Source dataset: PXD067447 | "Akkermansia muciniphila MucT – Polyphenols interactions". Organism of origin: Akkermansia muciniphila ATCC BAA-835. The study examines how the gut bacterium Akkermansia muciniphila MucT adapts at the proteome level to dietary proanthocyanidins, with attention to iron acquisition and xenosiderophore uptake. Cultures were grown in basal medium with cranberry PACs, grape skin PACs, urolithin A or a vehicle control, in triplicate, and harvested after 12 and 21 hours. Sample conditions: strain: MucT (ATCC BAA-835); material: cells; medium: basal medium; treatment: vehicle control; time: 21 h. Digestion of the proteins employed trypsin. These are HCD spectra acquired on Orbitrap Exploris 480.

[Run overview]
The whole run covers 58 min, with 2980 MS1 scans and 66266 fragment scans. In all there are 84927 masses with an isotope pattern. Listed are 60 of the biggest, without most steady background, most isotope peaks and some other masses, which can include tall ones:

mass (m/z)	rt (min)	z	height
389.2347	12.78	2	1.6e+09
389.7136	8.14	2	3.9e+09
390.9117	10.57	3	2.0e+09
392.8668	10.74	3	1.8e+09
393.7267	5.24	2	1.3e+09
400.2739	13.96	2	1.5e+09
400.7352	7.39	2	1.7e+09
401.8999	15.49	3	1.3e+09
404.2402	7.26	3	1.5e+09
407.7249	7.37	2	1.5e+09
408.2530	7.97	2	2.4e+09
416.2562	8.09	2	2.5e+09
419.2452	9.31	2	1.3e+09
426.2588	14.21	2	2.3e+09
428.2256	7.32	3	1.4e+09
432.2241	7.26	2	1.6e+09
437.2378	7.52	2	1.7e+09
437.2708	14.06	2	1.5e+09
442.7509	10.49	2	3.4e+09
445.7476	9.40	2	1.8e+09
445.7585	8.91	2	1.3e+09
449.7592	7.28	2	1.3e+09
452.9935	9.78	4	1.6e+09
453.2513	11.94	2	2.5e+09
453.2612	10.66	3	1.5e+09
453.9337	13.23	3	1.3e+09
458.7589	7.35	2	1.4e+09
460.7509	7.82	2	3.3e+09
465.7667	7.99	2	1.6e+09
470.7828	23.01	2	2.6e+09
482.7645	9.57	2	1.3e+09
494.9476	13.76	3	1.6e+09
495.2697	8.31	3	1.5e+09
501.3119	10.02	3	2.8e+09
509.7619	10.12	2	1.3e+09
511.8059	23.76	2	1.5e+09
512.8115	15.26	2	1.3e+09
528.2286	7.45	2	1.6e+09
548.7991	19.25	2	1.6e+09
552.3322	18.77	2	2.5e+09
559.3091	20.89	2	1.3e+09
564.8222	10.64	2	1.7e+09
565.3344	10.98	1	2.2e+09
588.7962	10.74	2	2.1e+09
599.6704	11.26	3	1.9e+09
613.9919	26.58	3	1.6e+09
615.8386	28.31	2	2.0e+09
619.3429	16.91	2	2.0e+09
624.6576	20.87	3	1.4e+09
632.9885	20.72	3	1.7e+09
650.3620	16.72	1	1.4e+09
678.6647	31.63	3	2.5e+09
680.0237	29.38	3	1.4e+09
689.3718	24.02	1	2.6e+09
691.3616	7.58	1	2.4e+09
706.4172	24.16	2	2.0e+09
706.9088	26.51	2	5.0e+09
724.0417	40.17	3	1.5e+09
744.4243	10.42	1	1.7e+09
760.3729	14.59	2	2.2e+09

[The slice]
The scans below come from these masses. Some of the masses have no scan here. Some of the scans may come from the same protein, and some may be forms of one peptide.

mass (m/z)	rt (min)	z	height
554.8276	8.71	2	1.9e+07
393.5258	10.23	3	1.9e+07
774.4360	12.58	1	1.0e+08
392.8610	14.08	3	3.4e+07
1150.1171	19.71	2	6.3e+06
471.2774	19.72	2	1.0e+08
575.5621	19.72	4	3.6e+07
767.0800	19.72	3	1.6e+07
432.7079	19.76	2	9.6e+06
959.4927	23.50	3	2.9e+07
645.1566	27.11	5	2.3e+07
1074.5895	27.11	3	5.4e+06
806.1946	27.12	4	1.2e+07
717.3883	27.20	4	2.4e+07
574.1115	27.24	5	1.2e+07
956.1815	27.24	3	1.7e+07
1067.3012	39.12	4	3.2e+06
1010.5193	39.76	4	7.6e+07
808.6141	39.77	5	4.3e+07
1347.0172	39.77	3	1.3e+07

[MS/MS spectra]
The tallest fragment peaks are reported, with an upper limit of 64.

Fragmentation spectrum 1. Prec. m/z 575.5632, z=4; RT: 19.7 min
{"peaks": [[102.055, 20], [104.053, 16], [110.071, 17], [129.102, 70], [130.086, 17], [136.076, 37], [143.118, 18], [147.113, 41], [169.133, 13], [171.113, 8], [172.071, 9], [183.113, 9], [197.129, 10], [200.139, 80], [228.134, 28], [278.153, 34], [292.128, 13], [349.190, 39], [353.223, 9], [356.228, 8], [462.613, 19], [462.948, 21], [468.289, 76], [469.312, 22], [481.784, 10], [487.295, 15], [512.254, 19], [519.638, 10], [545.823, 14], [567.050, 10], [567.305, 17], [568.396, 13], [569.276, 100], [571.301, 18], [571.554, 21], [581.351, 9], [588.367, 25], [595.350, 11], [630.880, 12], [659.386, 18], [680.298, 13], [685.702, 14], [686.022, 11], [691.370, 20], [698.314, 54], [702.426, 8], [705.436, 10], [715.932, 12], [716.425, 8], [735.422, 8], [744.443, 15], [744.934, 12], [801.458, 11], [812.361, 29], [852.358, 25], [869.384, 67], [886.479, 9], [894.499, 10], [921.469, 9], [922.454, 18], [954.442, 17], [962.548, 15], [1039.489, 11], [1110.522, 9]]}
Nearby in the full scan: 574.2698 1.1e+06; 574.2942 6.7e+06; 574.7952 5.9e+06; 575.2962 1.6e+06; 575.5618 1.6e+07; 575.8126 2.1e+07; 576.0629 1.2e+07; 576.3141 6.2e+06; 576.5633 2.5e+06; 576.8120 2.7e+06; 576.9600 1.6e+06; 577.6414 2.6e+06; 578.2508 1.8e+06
Fragment assignments:
569.28  y5
200.14  a2
129.10  y1-H2O
869.38  y8
698.31  y6
147.11  y1
349.19  y3
136.08  Imm-Y
278.15  y2
812.36  y7
228.13  b2
852.36  y8-NH3
469.31  b4
571.55  parent-NH3 4+ isotope
691.37  y19 3+
102.06  Imm-E
512.25  y4
143.12  int. VA-CO
571.30  parent-NH3 4+
659.39  b12 2+
110.07  Imm-H
130.09  y1-NH3
104.05  Imm-M
962.55  b8
744.44  b14 2+
545.82  b9 2+
680.30  y6-H2O
292.13  int. GYA
715.93  b13 2+
630.88  b11 2+
595.35  b10 2+
801.46  b15 2+
1039.49  y10
705.44  b6
894.50  b17 2+
353.22  b6 2+
1110.52  y11
172.07  int. GN
735.42  b14-H2O 2+
171.11  int. VA
356.23  b3
Candidates, best first:
1. NLKIVHEQKVAGLGNEGYAMK (confidence 99%)
From: beta-N-acetylhexosaminidase (Amuc_1032, B2UQX3)

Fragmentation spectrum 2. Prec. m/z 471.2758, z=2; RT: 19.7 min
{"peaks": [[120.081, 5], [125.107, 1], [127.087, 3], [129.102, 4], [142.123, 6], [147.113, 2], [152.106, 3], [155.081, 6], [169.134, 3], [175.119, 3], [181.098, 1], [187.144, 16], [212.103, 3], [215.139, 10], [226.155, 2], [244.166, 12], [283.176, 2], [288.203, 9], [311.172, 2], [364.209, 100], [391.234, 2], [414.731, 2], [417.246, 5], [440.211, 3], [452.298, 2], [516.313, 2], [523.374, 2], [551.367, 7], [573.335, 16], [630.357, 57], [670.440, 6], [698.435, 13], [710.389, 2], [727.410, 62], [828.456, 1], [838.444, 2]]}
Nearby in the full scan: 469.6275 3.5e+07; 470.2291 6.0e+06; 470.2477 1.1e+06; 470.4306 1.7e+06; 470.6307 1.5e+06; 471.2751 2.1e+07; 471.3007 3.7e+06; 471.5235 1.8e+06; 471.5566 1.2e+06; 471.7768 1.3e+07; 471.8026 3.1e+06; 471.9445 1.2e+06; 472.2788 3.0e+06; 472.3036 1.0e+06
Fragment assignments:
364.21  y7 2+
727.41  y7
630.36  y6
187.14  a2
573.34  y5
215.14  b2
288.20  y2
155.08  int. PG
417.25  y3
440.21  int. PGGVE
175.12  y1
127.09  int. PG-CO
212.10  int. PGG
414.73  y8 2+
710.39  y7-NH3
311.17  int. PGGV
516.31  y4
828.46  y8
Candidates, best first:
1. LTPGGVELR (confidence 99%)
From: beta-N-acetylhexosaminidase (Amuc_1032, B2UQX3)
Likely co-fragmented peptide: RVPVVFPK (2+, m/z 471.30): y1 147.11, y2 244.17, y3 391.23, b4 452.30, b5 551.37, b6 698.44

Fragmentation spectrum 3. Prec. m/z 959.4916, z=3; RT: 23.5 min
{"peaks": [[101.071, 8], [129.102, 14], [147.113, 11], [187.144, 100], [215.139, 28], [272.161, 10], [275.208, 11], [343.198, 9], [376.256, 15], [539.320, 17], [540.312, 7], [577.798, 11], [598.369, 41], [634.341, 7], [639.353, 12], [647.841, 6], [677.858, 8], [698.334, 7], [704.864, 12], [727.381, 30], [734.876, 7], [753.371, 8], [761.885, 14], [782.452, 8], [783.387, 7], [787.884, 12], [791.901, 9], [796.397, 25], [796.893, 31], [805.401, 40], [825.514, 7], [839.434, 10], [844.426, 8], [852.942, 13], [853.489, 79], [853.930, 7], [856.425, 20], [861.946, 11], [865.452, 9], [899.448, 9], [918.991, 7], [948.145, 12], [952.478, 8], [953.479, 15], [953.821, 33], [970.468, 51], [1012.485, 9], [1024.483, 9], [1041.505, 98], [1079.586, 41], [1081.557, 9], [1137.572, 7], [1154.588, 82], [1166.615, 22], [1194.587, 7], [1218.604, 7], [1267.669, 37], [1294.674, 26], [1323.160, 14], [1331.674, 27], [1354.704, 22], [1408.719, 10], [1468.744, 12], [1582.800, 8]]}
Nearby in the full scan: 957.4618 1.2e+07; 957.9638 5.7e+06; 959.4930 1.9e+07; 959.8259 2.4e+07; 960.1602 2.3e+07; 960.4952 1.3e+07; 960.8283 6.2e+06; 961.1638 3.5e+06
Fragment assignments:
187.14  a2
1041.51  y9
1154.59  y10
853.49  b9
970.47  y8
1079.59  b11
598.37  b6
805.40  b16 2+
1267.67  y11
953.82  parent-NH3 3+
796.89  b16-NH3 2+
727.38  y6
215.14  b2
1331.67  y25 2+
1294.67  b13
796.40  b16-H2O 2+
1354.70  y12
1166.62  b12
856.43  y7
539.32  y4
376.26  y3
129.10  y1-H2O
1323.16  y25-NH3 2+
761.89  b15 2+
852.94  b17-H2O 2+
1468.74  y13
704.86  b14 2+
577.80  y10 2+
147.11  y1
861.95  b17 2+
275.21  y2
272.16  b3
1408.72  b14
343.20  b4
1012.49  y18 2+
791.90  y14 2+
1024.48  y9-NH3
899.45  y16 2+
1582.80  y14
101.07  Imm-Q
677.86  y12 2+
782.45  b8
753.37  b15-NH3 2+
734.88  y13 2+
634.34  y11 2+
783.39  y14-NH3 2+
1137.57  y10-NH3
647.84  b13 2+
Candidates, best first:
1. TIGAVRPSAPESQNNSLLANEGMYTKK (confidence 99%)
From: beta-N-acetylhexosaminidase (Amuc_1032, B2UQX3)

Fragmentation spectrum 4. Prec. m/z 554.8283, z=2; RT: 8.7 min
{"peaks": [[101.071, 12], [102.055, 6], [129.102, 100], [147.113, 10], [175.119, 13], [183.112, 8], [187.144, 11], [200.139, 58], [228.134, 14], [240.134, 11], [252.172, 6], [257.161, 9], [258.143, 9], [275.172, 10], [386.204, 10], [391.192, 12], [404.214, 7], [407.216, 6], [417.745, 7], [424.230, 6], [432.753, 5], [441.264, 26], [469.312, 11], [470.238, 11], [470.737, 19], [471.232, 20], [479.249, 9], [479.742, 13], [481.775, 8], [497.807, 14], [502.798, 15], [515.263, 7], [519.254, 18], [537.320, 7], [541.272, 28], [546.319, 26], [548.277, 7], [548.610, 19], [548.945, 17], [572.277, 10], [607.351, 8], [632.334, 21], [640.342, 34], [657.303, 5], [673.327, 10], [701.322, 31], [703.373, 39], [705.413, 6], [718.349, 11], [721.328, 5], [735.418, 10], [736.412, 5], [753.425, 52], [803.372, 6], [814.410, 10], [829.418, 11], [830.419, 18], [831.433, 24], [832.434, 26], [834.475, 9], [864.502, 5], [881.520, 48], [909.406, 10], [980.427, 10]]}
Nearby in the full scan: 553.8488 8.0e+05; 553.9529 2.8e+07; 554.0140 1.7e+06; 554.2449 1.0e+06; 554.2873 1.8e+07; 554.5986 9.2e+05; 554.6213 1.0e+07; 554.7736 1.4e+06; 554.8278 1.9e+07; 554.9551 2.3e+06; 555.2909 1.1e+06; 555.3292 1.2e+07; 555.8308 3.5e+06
Relative to scan 1, this peptide measures about 1190.58 Da lighter. The peaks in common include that scan's b2, b4 and y1.
Fragment assignments:
129.10  y1-H2O
200.14  a2
753.43  y6
881.52  y7
640.34  y5
541.27  y4
441.26  y7 2+
546.32  parent-NH3 2+
228.13  b2
497.81  y8 2+
101.07  Imm-Q
469.31  b4
735.42  y6-H2O
275.17  y2
386.20  y3-H2O
147.11  y1
834.48  b7
257.16  y2-H2O
258.14  y2-NH3
481.78  b8 2+
404.21  y3
417.75  b7 2+
102.06  Imm-E
432.75  y7-NH3 2+
Candidates, best first:
1. NLKIVHEQK (confidence 99%)
From: beta-N-acetylhexosaminidase (Amuc_1032, B2UQX3)
Likely co-fragmented peptide: RNAETEKQALQSER (3+, m/z 553.95): y1 175.12, y3 391.19, b4 471.23, y4 519.25, b5 572.28, y5 632.33, b6 701.32, y6 703.37, b7 829.42, y7 831.43

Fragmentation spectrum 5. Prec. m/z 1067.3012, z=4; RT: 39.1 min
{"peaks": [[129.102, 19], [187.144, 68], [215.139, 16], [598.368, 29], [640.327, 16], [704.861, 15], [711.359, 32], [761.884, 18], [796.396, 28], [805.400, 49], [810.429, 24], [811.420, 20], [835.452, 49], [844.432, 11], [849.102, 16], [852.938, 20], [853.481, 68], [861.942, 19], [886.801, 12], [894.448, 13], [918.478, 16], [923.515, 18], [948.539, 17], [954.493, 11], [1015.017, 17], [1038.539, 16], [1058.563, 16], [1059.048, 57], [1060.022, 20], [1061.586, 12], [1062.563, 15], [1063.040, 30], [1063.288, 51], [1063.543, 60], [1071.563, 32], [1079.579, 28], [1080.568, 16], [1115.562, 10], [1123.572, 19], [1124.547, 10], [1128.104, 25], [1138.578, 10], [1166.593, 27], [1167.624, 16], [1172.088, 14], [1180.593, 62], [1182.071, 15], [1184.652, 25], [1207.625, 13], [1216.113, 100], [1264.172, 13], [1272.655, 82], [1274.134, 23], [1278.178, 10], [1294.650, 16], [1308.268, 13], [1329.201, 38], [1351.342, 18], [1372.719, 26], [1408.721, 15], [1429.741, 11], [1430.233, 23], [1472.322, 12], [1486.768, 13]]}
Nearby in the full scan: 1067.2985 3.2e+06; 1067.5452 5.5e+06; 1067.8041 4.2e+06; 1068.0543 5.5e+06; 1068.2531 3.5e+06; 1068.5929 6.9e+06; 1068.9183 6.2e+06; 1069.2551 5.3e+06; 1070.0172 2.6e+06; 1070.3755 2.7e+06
Compared with scan 3, the neutral mass is about 1389.72 Da heavier. The peaks in common include that scan's b6, b9, b11, b14, b14 2+, b15 2+, b16 2+ and b17 2+. Moved by the same mass, divided by the ion's charge: that scan's y10 2+ to 1272.66 (y22 2+ here), y11 2+ to 1329.20 (y23 2+ here), y12 2+ to 1372.72 (y24 2+ here), y14 2+ to 1486.77 (y26 2+ here).
Fragment assignments:
1216.11  y21 2+
1272.66  y22 2+
187.14  a2
853.48  b9
1180.59  y20 2+
1063.54  parent-NH3 4+ 2nd isotope
1059.05  y18 2+
1063.29  parent-NH3 4+ isotope
805.40  b16 2+
1329.20  y23 2+
711.36  y6
1063.04  parent-NH3 4+
598.37  b6
796.40  b16-H2O 2+
1079.58  b11
1372.72  y24 2+
810.43  y7
1430.23  b27 2+ isotope
852.94  b17-H2O 2+
1123.57  y19 2+
861.94  b17 2+
761.88  b15 2+
1351.34  y37 3+
923.52  y8
640.33  y5
215.14  b2
1038.54  y9
918.48  b18 2+
1062.56  b11-NH3
704.86  b14 2+
1408.72  b14
1172.09  y20-NH3 2+
1486.77  y26 2+
1061.59  b11-H2O
1429.74  b27 2+
1138.58  y30 3+
Candidates, best first:
1. TIGAVRPSAPESQNNSLLANEGMYTKKELQDLVAYCKAR (confidence 99%)
From: beta-N-acetylhexosaminidase (Amuc_1032, B2UQX3)

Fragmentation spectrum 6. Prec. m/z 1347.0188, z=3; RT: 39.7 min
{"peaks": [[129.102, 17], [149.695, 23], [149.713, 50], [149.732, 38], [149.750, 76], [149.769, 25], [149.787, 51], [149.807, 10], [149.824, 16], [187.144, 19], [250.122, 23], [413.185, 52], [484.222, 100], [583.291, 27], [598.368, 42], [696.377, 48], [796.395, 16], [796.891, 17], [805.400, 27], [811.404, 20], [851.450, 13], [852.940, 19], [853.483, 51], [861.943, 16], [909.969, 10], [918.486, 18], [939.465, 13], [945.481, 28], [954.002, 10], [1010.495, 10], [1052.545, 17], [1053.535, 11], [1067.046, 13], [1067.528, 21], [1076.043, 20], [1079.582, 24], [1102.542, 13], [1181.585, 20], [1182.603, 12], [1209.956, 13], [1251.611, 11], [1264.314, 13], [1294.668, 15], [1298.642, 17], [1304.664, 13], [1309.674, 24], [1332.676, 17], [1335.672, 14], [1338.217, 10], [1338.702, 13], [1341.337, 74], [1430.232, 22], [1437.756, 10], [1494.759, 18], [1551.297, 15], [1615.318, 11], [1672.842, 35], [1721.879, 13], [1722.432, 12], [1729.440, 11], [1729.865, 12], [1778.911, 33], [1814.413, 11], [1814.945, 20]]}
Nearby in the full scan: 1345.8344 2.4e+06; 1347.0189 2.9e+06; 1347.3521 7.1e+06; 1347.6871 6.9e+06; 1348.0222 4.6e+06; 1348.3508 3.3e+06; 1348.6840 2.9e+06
Compared with scan 5, this peptide measures about 227.14 Da lighter. Recurring here: scan 5's b6, b9, b11, b16 2+, b17 2+ and b18 2+. Moved by the same mass: scan 5's y5 to 413.19 (y3 here), y6 to 484.22 (y4 here), y7 to 583.29 (y5 here), y8 to 696.38 (y6 here), y9 to 811.40 (y7 here).
Fragment assignments:
484.22  y4
1341.34  parent-NH3 3+
413.19  y3
853.48  b9
696.38  y6
598.37  b6
945.48  y16 2+
583.29  y5
805.40  b16 2+
1079.58  b11
1309.67  y11
250.12  y2
811.40  y7
1181.59  y10
187.14  a2
852.94  b17-H2O 2+
918.49  b18 2+
1052.55  y9
796.89  b16-NH3 2+
129.10  y1-H2O
861.94  b17 2+
796.40  b16-H2O 2+
1294.67  b13
1067.05  b21-NH3 2+
939.47  y8
851.45  y14 2+
1102.54  y19 2+
954.00  b19 2+
909.97  b18-NH3 2+
Candidates, best first:
1. TIGAVRPSAPESQNNSLLANEGMYTKKELQDLVAYCK (confidence 99%)
From: beta-N-acetylhexosaminidase (Amuc_1032, B2UQX3)

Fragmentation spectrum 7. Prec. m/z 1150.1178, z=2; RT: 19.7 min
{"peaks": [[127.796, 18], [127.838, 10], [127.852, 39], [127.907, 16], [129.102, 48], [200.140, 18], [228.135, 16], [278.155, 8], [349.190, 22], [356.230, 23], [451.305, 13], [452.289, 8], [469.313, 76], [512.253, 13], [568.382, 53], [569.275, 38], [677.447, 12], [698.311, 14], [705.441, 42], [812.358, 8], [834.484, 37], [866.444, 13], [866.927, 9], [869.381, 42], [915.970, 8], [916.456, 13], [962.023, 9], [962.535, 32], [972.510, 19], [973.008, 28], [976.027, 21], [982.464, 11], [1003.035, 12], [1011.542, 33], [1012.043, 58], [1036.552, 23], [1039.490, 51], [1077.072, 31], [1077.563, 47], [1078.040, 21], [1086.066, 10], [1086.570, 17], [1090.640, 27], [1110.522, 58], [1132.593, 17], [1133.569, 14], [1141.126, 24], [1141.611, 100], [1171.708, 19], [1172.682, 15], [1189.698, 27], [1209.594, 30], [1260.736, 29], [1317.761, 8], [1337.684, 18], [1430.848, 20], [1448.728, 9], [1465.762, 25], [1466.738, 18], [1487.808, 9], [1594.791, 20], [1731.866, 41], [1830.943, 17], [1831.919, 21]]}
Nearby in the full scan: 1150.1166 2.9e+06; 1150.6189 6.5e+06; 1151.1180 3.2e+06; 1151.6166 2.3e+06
The same neutral mass as scan 1, at another charge and at about the same time. Shared peaks include that scan's y3, y4, y5, y6, y7, y8, y10 and y11.
Fragment assignments:
1141.61  parent-NH3 2+
469.31  b4
1012.04  b19 2+ isotope
1110.52  y11
568.38  b5
1039.49  y10
129.10  y1-H2O
705.44  b6
869.38  y8
1731.87  y16
569.28  y5
834.48  b7
1011.54  b19 2+
962.54  b8
1077.07  b20 2+
1209.59  y12
1260.74  b11
973.01  y18 2+ isotope
1090.64  b9
1189.70  b10
1465.76  y14
1141.13  parent-H2O 2+
1036.55  y19 2+
356.23  b3
349.19  y3
976.03  b18 2+
1430.85  b13
1594.79  y15
1171.71  b10-H2O
972.51  y18 2+
200.14  a2
1337.68  y13
1830.94  y17
228.14  b2
1172.68  b10-NH3
698.31  y6
512.25  y4
866.44  y16 2+
451.31  b4-H2O
677.45  a6
1003.04  b19-NH3 2+
982.46  y9
1448.73  y14-NH3
1317.76  b12
915.97  y17 2+
812.36  y7
278.16  y2
452.29  b4-NH3
Candidates, best first:
1. NLKIVHEQKVAGLGNEGYAMK (confidence 99%)
From: beta-N-acetylhexosaminidase (Amuc_1032, B2UQX3)

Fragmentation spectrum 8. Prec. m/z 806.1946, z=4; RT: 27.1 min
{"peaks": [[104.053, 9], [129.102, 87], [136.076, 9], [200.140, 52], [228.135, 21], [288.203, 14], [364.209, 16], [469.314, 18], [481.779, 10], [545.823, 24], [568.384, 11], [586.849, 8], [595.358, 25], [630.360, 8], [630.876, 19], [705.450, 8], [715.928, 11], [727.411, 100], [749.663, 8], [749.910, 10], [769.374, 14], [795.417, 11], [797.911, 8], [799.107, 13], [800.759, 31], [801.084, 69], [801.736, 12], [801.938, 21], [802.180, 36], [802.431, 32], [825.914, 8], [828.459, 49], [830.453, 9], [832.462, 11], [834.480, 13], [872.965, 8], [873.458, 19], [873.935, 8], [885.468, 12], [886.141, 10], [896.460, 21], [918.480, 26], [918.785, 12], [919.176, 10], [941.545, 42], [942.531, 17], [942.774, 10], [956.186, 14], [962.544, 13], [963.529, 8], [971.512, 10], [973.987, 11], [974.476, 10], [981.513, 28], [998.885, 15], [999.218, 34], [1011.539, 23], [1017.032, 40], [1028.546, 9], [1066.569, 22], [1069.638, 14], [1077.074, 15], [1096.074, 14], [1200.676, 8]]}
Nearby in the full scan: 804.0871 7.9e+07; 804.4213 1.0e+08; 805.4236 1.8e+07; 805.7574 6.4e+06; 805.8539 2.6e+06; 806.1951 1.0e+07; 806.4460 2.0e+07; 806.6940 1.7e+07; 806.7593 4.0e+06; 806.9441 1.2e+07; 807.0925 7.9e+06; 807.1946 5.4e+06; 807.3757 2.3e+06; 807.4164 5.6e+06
Relative to scan 1, this peptide measures about 922.53 Da heavier. The peaks in common include scan 1's b2, b4, b6, b8, b9 2+, b10 2+, b11 2+ and b13 2+. Moved by the same mass, divided by the ion's charge: that scan's y1 to 1069.64 (y10 here), y2 to 1200.68 (y11 here), y19 3+ to 998.89 (y28 3+ here).
Fragment assignments:
727.41  y7
200.14  a2
828.46  y8
941.55  y9
1017.03  y20 2+
999.22  y28 3+ isotope
981.51  y19 2+
918.48  y26 3+
595.36  b10 2+
545.82  b9 2+
1011.54  b19 2+
1066.57  y21 2+
228.14  b2
801.94  parent-NH3 4+
896.46  y17 2+
630.88  b11 2+
469.31  b4
364.21  y7 2+
1077.07  b20 2+
998.89  y28 3+
956.19  y27 3+
1069.64  y10
288.20  y2
834.48  b7
962.54  b8
885.47  y25 3+
715.93  b13 2+
568.38  b5
832.46  b23 3+
481.78  b8 2+
104.05  Imm-M
136.08  Imm-Y
586.85  b10-NH3 2+
1200.68  y11
630.36  y6
705.45  b6
Candidates, best first:
1. NLKIVHEQKVAGLGNEGYAMKLTPGGVELR (confidence 99%)
From: beta-N-acetylhexosaminidase (Amuc_1032, B2UQX3)

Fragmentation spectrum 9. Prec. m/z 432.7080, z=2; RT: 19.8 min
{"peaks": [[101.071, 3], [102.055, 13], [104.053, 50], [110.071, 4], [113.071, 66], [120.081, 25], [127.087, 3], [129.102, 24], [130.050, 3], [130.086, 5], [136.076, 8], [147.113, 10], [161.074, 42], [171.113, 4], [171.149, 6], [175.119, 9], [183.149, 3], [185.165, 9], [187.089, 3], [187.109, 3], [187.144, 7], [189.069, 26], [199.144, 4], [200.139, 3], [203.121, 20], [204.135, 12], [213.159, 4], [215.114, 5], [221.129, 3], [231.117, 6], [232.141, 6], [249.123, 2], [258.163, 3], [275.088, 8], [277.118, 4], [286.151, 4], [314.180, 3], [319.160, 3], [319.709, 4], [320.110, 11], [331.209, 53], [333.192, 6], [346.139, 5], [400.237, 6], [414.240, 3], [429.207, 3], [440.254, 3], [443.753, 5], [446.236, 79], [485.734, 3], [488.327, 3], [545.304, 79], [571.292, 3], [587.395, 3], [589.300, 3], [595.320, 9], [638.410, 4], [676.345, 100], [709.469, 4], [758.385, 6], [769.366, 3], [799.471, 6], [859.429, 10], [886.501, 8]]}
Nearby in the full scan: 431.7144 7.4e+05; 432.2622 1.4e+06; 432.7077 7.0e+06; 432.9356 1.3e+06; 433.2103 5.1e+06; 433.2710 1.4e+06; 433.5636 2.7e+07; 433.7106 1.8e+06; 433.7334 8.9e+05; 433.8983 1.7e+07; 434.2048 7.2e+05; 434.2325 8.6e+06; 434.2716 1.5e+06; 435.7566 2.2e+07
Fragment assignments:
676.35  y6
545.30  y5
446.24  y4
331.21  y3
104.05  Imm-M
161.07  a2
189.07  b2
203.12  int. MV-CO
320.11  b3
175.12  y1
232.14  y2
231.12  int. MV
215.11  y2-NH3
429.21  y4-NH3
314.18  y3-NH3
Candidates, best first:
1. GMMVDVGR (confidence 99%)
From: beta-N-acetylhexosaminidase (Amuc_1032, B2UQX3)

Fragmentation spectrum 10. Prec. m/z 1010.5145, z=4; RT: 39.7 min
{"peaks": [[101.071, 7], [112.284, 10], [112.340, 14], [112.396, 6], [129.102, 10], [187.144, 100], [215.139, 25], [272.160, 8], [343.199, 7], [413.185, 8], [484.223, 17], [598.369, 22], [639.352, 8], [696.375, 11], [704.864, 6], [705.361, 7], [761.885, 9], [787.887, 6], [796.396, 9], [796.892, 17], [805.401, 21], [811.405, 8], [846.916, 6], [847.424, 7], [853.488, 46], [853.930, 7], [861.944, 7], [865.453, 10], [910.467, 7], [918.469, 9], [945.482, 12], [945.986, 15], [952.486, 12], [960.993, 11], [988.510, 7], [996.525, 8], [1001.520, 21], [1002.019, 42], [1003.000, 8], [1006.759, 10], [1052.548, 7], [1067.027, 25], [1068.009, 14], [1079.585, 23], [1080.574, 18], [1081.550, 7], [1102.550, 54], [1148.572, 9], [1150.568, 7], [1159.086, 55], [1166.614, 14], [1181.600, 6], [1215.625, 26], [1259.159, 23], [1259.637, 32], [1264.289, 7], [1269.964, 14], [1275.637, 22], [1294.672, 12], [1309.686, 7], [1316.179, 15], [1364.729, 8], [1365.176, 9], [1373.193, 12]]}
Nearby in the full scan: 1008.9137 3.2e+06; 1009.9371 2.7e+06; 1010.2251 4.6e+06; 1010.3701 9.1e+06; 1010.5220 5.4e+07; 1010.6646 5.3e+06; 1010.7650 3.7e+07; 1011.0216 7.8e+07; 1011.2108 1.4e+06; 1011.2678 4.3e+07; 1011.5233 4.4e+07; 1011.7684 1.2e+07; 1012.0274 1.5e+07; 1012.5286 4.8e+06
Same neutral mass as scan 6, in a different charge state and at about the same time. Shared peaks include scan 6's y4, y6, y7, y9, y10, y11, y16 2+ and y19 2+.
Fragment assignments:
187.14  a2
1159.09  y20 2+
1102.55  y19 2+
853.49  b9
1002.02  b20-H2O 2+
1215.63  y21 2+
1067.03  y18 2+
215.14  b2
1079.59  b11
1275.64  y35 3+
598.37  b6
805.40  b16 2+
484.22  y4
796.89  b16-NH3 2+
945.99  y16 2+ isotope
1316.18  y23 2+
1166.61  b12
1373.19  y24 2+
1294.67  b13
945.48  y16 2+
696.38  y6
129.10  y1-H2O
761.89  b15 2+
796.40  b16-H2O 2+
413.19  y3
811.41  y7
272.16  b3
101.07  Imm-Q
1309.69  y11
1052.55  y9
705.36  b14 2+ isotope
343.20  b4
861.94  b17 2+
1150.57  y20-NH3 2+
1181.60  y10
704.86  b14 2+
Candidates, best first:
1. TIGAVRPSAPESQNNSLLANEGMYTKKELQDLVAYCK (confidence 99%)
From: beta-N-acetylhexosaminidase (Amuc_1032, B2UQX3)

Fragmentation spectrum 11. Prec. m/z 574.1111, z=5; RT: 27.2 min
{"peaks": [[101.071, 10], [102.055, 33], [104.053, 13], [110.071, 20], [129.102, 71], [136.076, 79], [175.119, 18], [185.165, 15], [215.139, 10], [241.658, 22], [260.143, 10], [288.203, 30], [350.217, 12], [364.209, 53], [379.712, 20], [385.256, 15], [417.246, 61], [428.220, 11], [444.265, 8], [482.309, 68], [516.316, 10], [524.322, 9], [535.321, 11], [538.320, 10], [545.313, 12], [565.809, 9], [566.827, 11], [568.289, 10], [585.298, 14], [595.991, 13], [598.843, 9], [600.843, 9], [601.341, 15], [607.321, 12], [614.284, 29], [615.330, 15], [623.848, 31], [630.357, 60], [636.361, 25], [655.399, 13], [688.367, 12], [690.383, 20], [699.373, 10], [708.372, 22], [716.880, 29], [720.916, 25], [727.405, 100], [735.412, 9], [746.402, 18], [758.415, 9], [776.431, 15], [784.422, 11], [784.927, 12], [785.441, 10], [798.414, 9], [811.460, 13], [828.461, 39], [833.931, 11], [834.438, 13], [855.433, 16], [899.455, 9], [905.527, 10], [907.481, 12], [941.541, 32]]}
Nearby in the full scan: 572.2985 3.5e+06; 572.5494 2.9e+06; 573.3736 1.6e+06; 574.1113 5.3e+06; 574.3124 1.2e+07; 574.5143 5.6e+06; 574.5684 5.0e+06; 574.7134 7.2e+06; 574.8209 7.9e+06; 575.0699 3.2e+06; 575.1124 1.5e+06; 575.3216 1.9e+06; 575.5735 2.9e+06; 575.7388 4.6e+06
Relative to scan 8, the neutral mass is about 355.23 Da lighter. Shared peaks include scan 8's y2, y6, y7, y7 2+, y8 and y9. Moved by the same mass, divided by the ion's charge: scan 8's b6 to 350.22 (b3 here), b8 to 607.32 (b5 here), b13 2+ to 538.32 (b10 2+ here), b19 2+ to 833.93 (b16 2+ here), b20 2+ to 899.46 (b17 2+ here).
Fragment assignments:
727.41  y7
136.08  Imm-Y
417.25  y3
630.36  y6
364.21  y7 2+
828.46  y8
102.06  Imm-E
941.54  y9
623.85  b12 2+
288.20  y2
716.88  b14 2+
636.36  y12 2+
708.37  b14-NH3 2+
110.07  Imm-H
175.12  y1
746.40  y14 2+
615.33  b12-NH3 2+
185.17  a2
104.05  Imm-M
834.44  b16 2+ isotope
350.22  b3
607.32  b5
688.37  b13 2+
535.32  y10 2+
833.93  b16 2+
566.83  b11 2+
538.32  b10 2+
260.14  int. MK
101.07  Imm-Q
905.53  b8
516.32  y4
215.14  int. LT
600.84  y11 2+
798.41  b15 2+
899.46  b17 2+
735.41  b6
444.27  int. AMKL
Candidates, best first:
1. IVHEQKVAGLGNEGYAMKLTPGGVELR (confidence 99%)
From: beta-N-acetylhexosaminidase (Amuc_1032, B2UQX3)

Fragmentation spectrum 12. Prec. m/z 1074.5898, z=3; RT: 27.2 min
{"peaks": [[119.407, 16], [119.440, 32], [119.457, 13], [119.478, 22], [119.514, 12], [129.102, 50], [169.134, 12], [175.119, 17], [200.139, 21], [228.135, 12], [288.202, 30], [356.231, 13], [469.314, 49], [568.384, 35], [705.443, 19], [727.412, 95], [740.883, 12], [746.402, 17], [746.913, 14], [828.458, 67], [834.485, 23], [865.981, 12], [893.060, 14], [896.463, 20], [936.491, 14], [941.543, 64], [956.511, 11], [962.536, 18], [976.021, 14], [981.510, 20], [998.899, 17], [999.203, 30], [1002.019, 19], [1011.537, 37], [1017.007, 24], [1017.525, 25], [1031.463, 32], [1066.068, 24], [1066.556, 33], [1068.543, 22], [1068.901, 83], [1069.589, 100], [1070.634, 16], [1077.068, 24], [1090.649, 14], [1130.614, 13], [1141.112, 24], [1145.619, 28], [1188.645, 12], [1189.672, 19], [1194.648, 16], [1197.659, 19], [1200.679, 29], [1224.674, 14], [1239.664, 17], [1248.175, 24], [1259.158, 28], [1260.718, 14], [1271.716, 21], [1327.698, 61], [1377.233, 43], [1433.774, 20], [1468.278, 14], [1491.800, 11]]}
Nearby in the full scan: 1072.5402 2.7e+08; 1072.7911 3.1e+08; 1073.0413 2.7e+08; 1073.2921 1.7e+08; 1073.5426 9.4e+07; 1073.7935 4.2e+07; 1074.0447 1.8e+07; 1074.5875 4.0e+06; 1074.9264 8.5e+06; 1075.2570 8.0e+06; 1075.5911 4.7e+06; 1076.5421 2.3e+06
Same neutral mass as scan 8, in a different charge state and at about the same time. Recurring here: that scan's y2, y7, y8, y9, y11, y17 2+, y19 2+ and y21 2+.
Fragment assignments:
727.41  y7
1068.90  parent-NH3 3+
828.46  y8
941.54  y9
1327.70  y25 2+
469.31  b4
1377.23  y26 2+
1011.54  b19 2+
568.38  b5
1066.56  y21 2+
288.20  y2
1200.68  y11
1259.16  y24 2+
1077.07  b20 2+
1248.18  b23 2+
1141.11  b21 2+
834.49  b7
1068.54  b20-NH3 2+
200.14  a2
1271.72  y12
896.46  y17 2+
981.51  y19 2+
1433.77  y27 2+
705.44  b6
1197.66  b22 2+
962.54  b8
746.40  y14 2+
1239.66  b23-NH3 2+
175.12  y1
1194.65  y23 2+
976.02  b18 2+
1090.65  b9
356.23  b3
1130.61  y22 2+
228.14  b2
1188.65  b22-H2O 2+
865.98  b16 2+
1491.80  y14
Candidates, best first:
1. NLKIVHEQKVAGLGNEGYAMKLTPGGVELR (confidence 99%)
From: beta-N-acetylhexosaminidase (Amuc_1032, B2UQX3)

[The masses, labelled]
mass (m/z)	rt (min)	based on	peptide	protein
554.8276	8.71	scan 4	NLKIVHEQK	beta-N-acetylhexosaminidase (B2UQX3)
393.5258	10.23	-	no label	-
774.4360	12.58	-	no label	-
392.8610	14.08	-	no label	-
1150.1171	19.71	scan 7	NLKIVHEQKVAGLGNEGYAMK	beta-N-acetylhexosaminidase (B2UQX3)
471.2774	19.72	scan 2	LTPGGVELR	beta-N-acetylhexosaminidase (B2UQX3)
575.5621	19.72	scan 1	NLKIVHEQKVAGLGNEGYAMK	beta-N-acetylhexosaminidase (B2UQX3)
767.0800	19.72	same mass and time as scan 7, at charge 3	NLKIVHEQKVAGLGNEGYAMK	beta-N-acetylhexosaminidase (B2UQX3)
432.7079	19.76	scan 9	GMMVDVGR	beta-N-acetylhexosaminidase (B2UQX3)
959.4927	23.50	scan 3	TIGAVRPSAPESQNNSLLANEGMYTKK	beta-N-acetylhexosaminidase (B2UQX3)
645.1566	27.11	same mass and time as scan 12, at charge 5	NLKIVHEQKVAGLGNEGYAMKLTPGGVELR	beta-N-acetylhexosaminidase (B2UQX3)
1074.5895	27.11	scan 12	NLKIVHEQKVAGLGNEGYAMKLTPGGVELR	beta-N-acetylhexosaminidase (B2UQX3)
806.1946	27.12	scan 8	NLKIVHEQKVAGLGNEGYAMKLTPGGVELR	beta-N-acetylhexosaminidase (B2UQX3)
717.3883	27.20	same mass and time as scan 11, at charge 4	IVHEQKVAGLGNEGYAMKLTPGGVELR	beta-N-acetylhexosaminidase (B2UQX3)
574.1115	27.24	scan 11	IVHEQKVAGLGNEGYAMKLTPGGVELR	beta-N-acetylhexosaminidase (B2UQX3)
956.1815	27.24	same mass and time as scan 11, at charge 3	IVHEQKVAGLGNEGYAMKLTPGGVELR	beta-N-acetylhexosaminidase (B2UQX3)
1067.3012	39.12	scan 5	TIGAVRPSAPESQNNSLLANEGMYTKKELQDLVAYCKAR	beta-N-acetylhexosaminidase (B2UQX3)
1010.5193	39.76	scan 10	TIGAVRPSAPESQNNSLLANEGMYTKKELQDLVAYCK	beta-N-acetylhexosaminidase (B2UQX3)
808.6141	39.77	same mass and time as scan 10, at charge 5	TIGAVRPSAPESQNNSLLANEGMYTKKELQDLVAYCK	beta-N-acetylhexosaminidase (B2UQX3)
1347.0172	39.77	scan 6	TIGAVRPSAPESQNNSLLANEGMYTKKELQDLVAYCK	beta-N-acetylhexosaminidase (B2UQX3)

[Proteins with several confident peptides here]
- Scans 1, 2, 3, 4, 5, 6, 7, 8, 9, 10, 11 and 12: 9 peptides of beta-N-acetylhexosaminidase (Amuc_1032, B2UQX3). These scans cover residues 40-69, 112-119 and 164-202 of its 518 residues.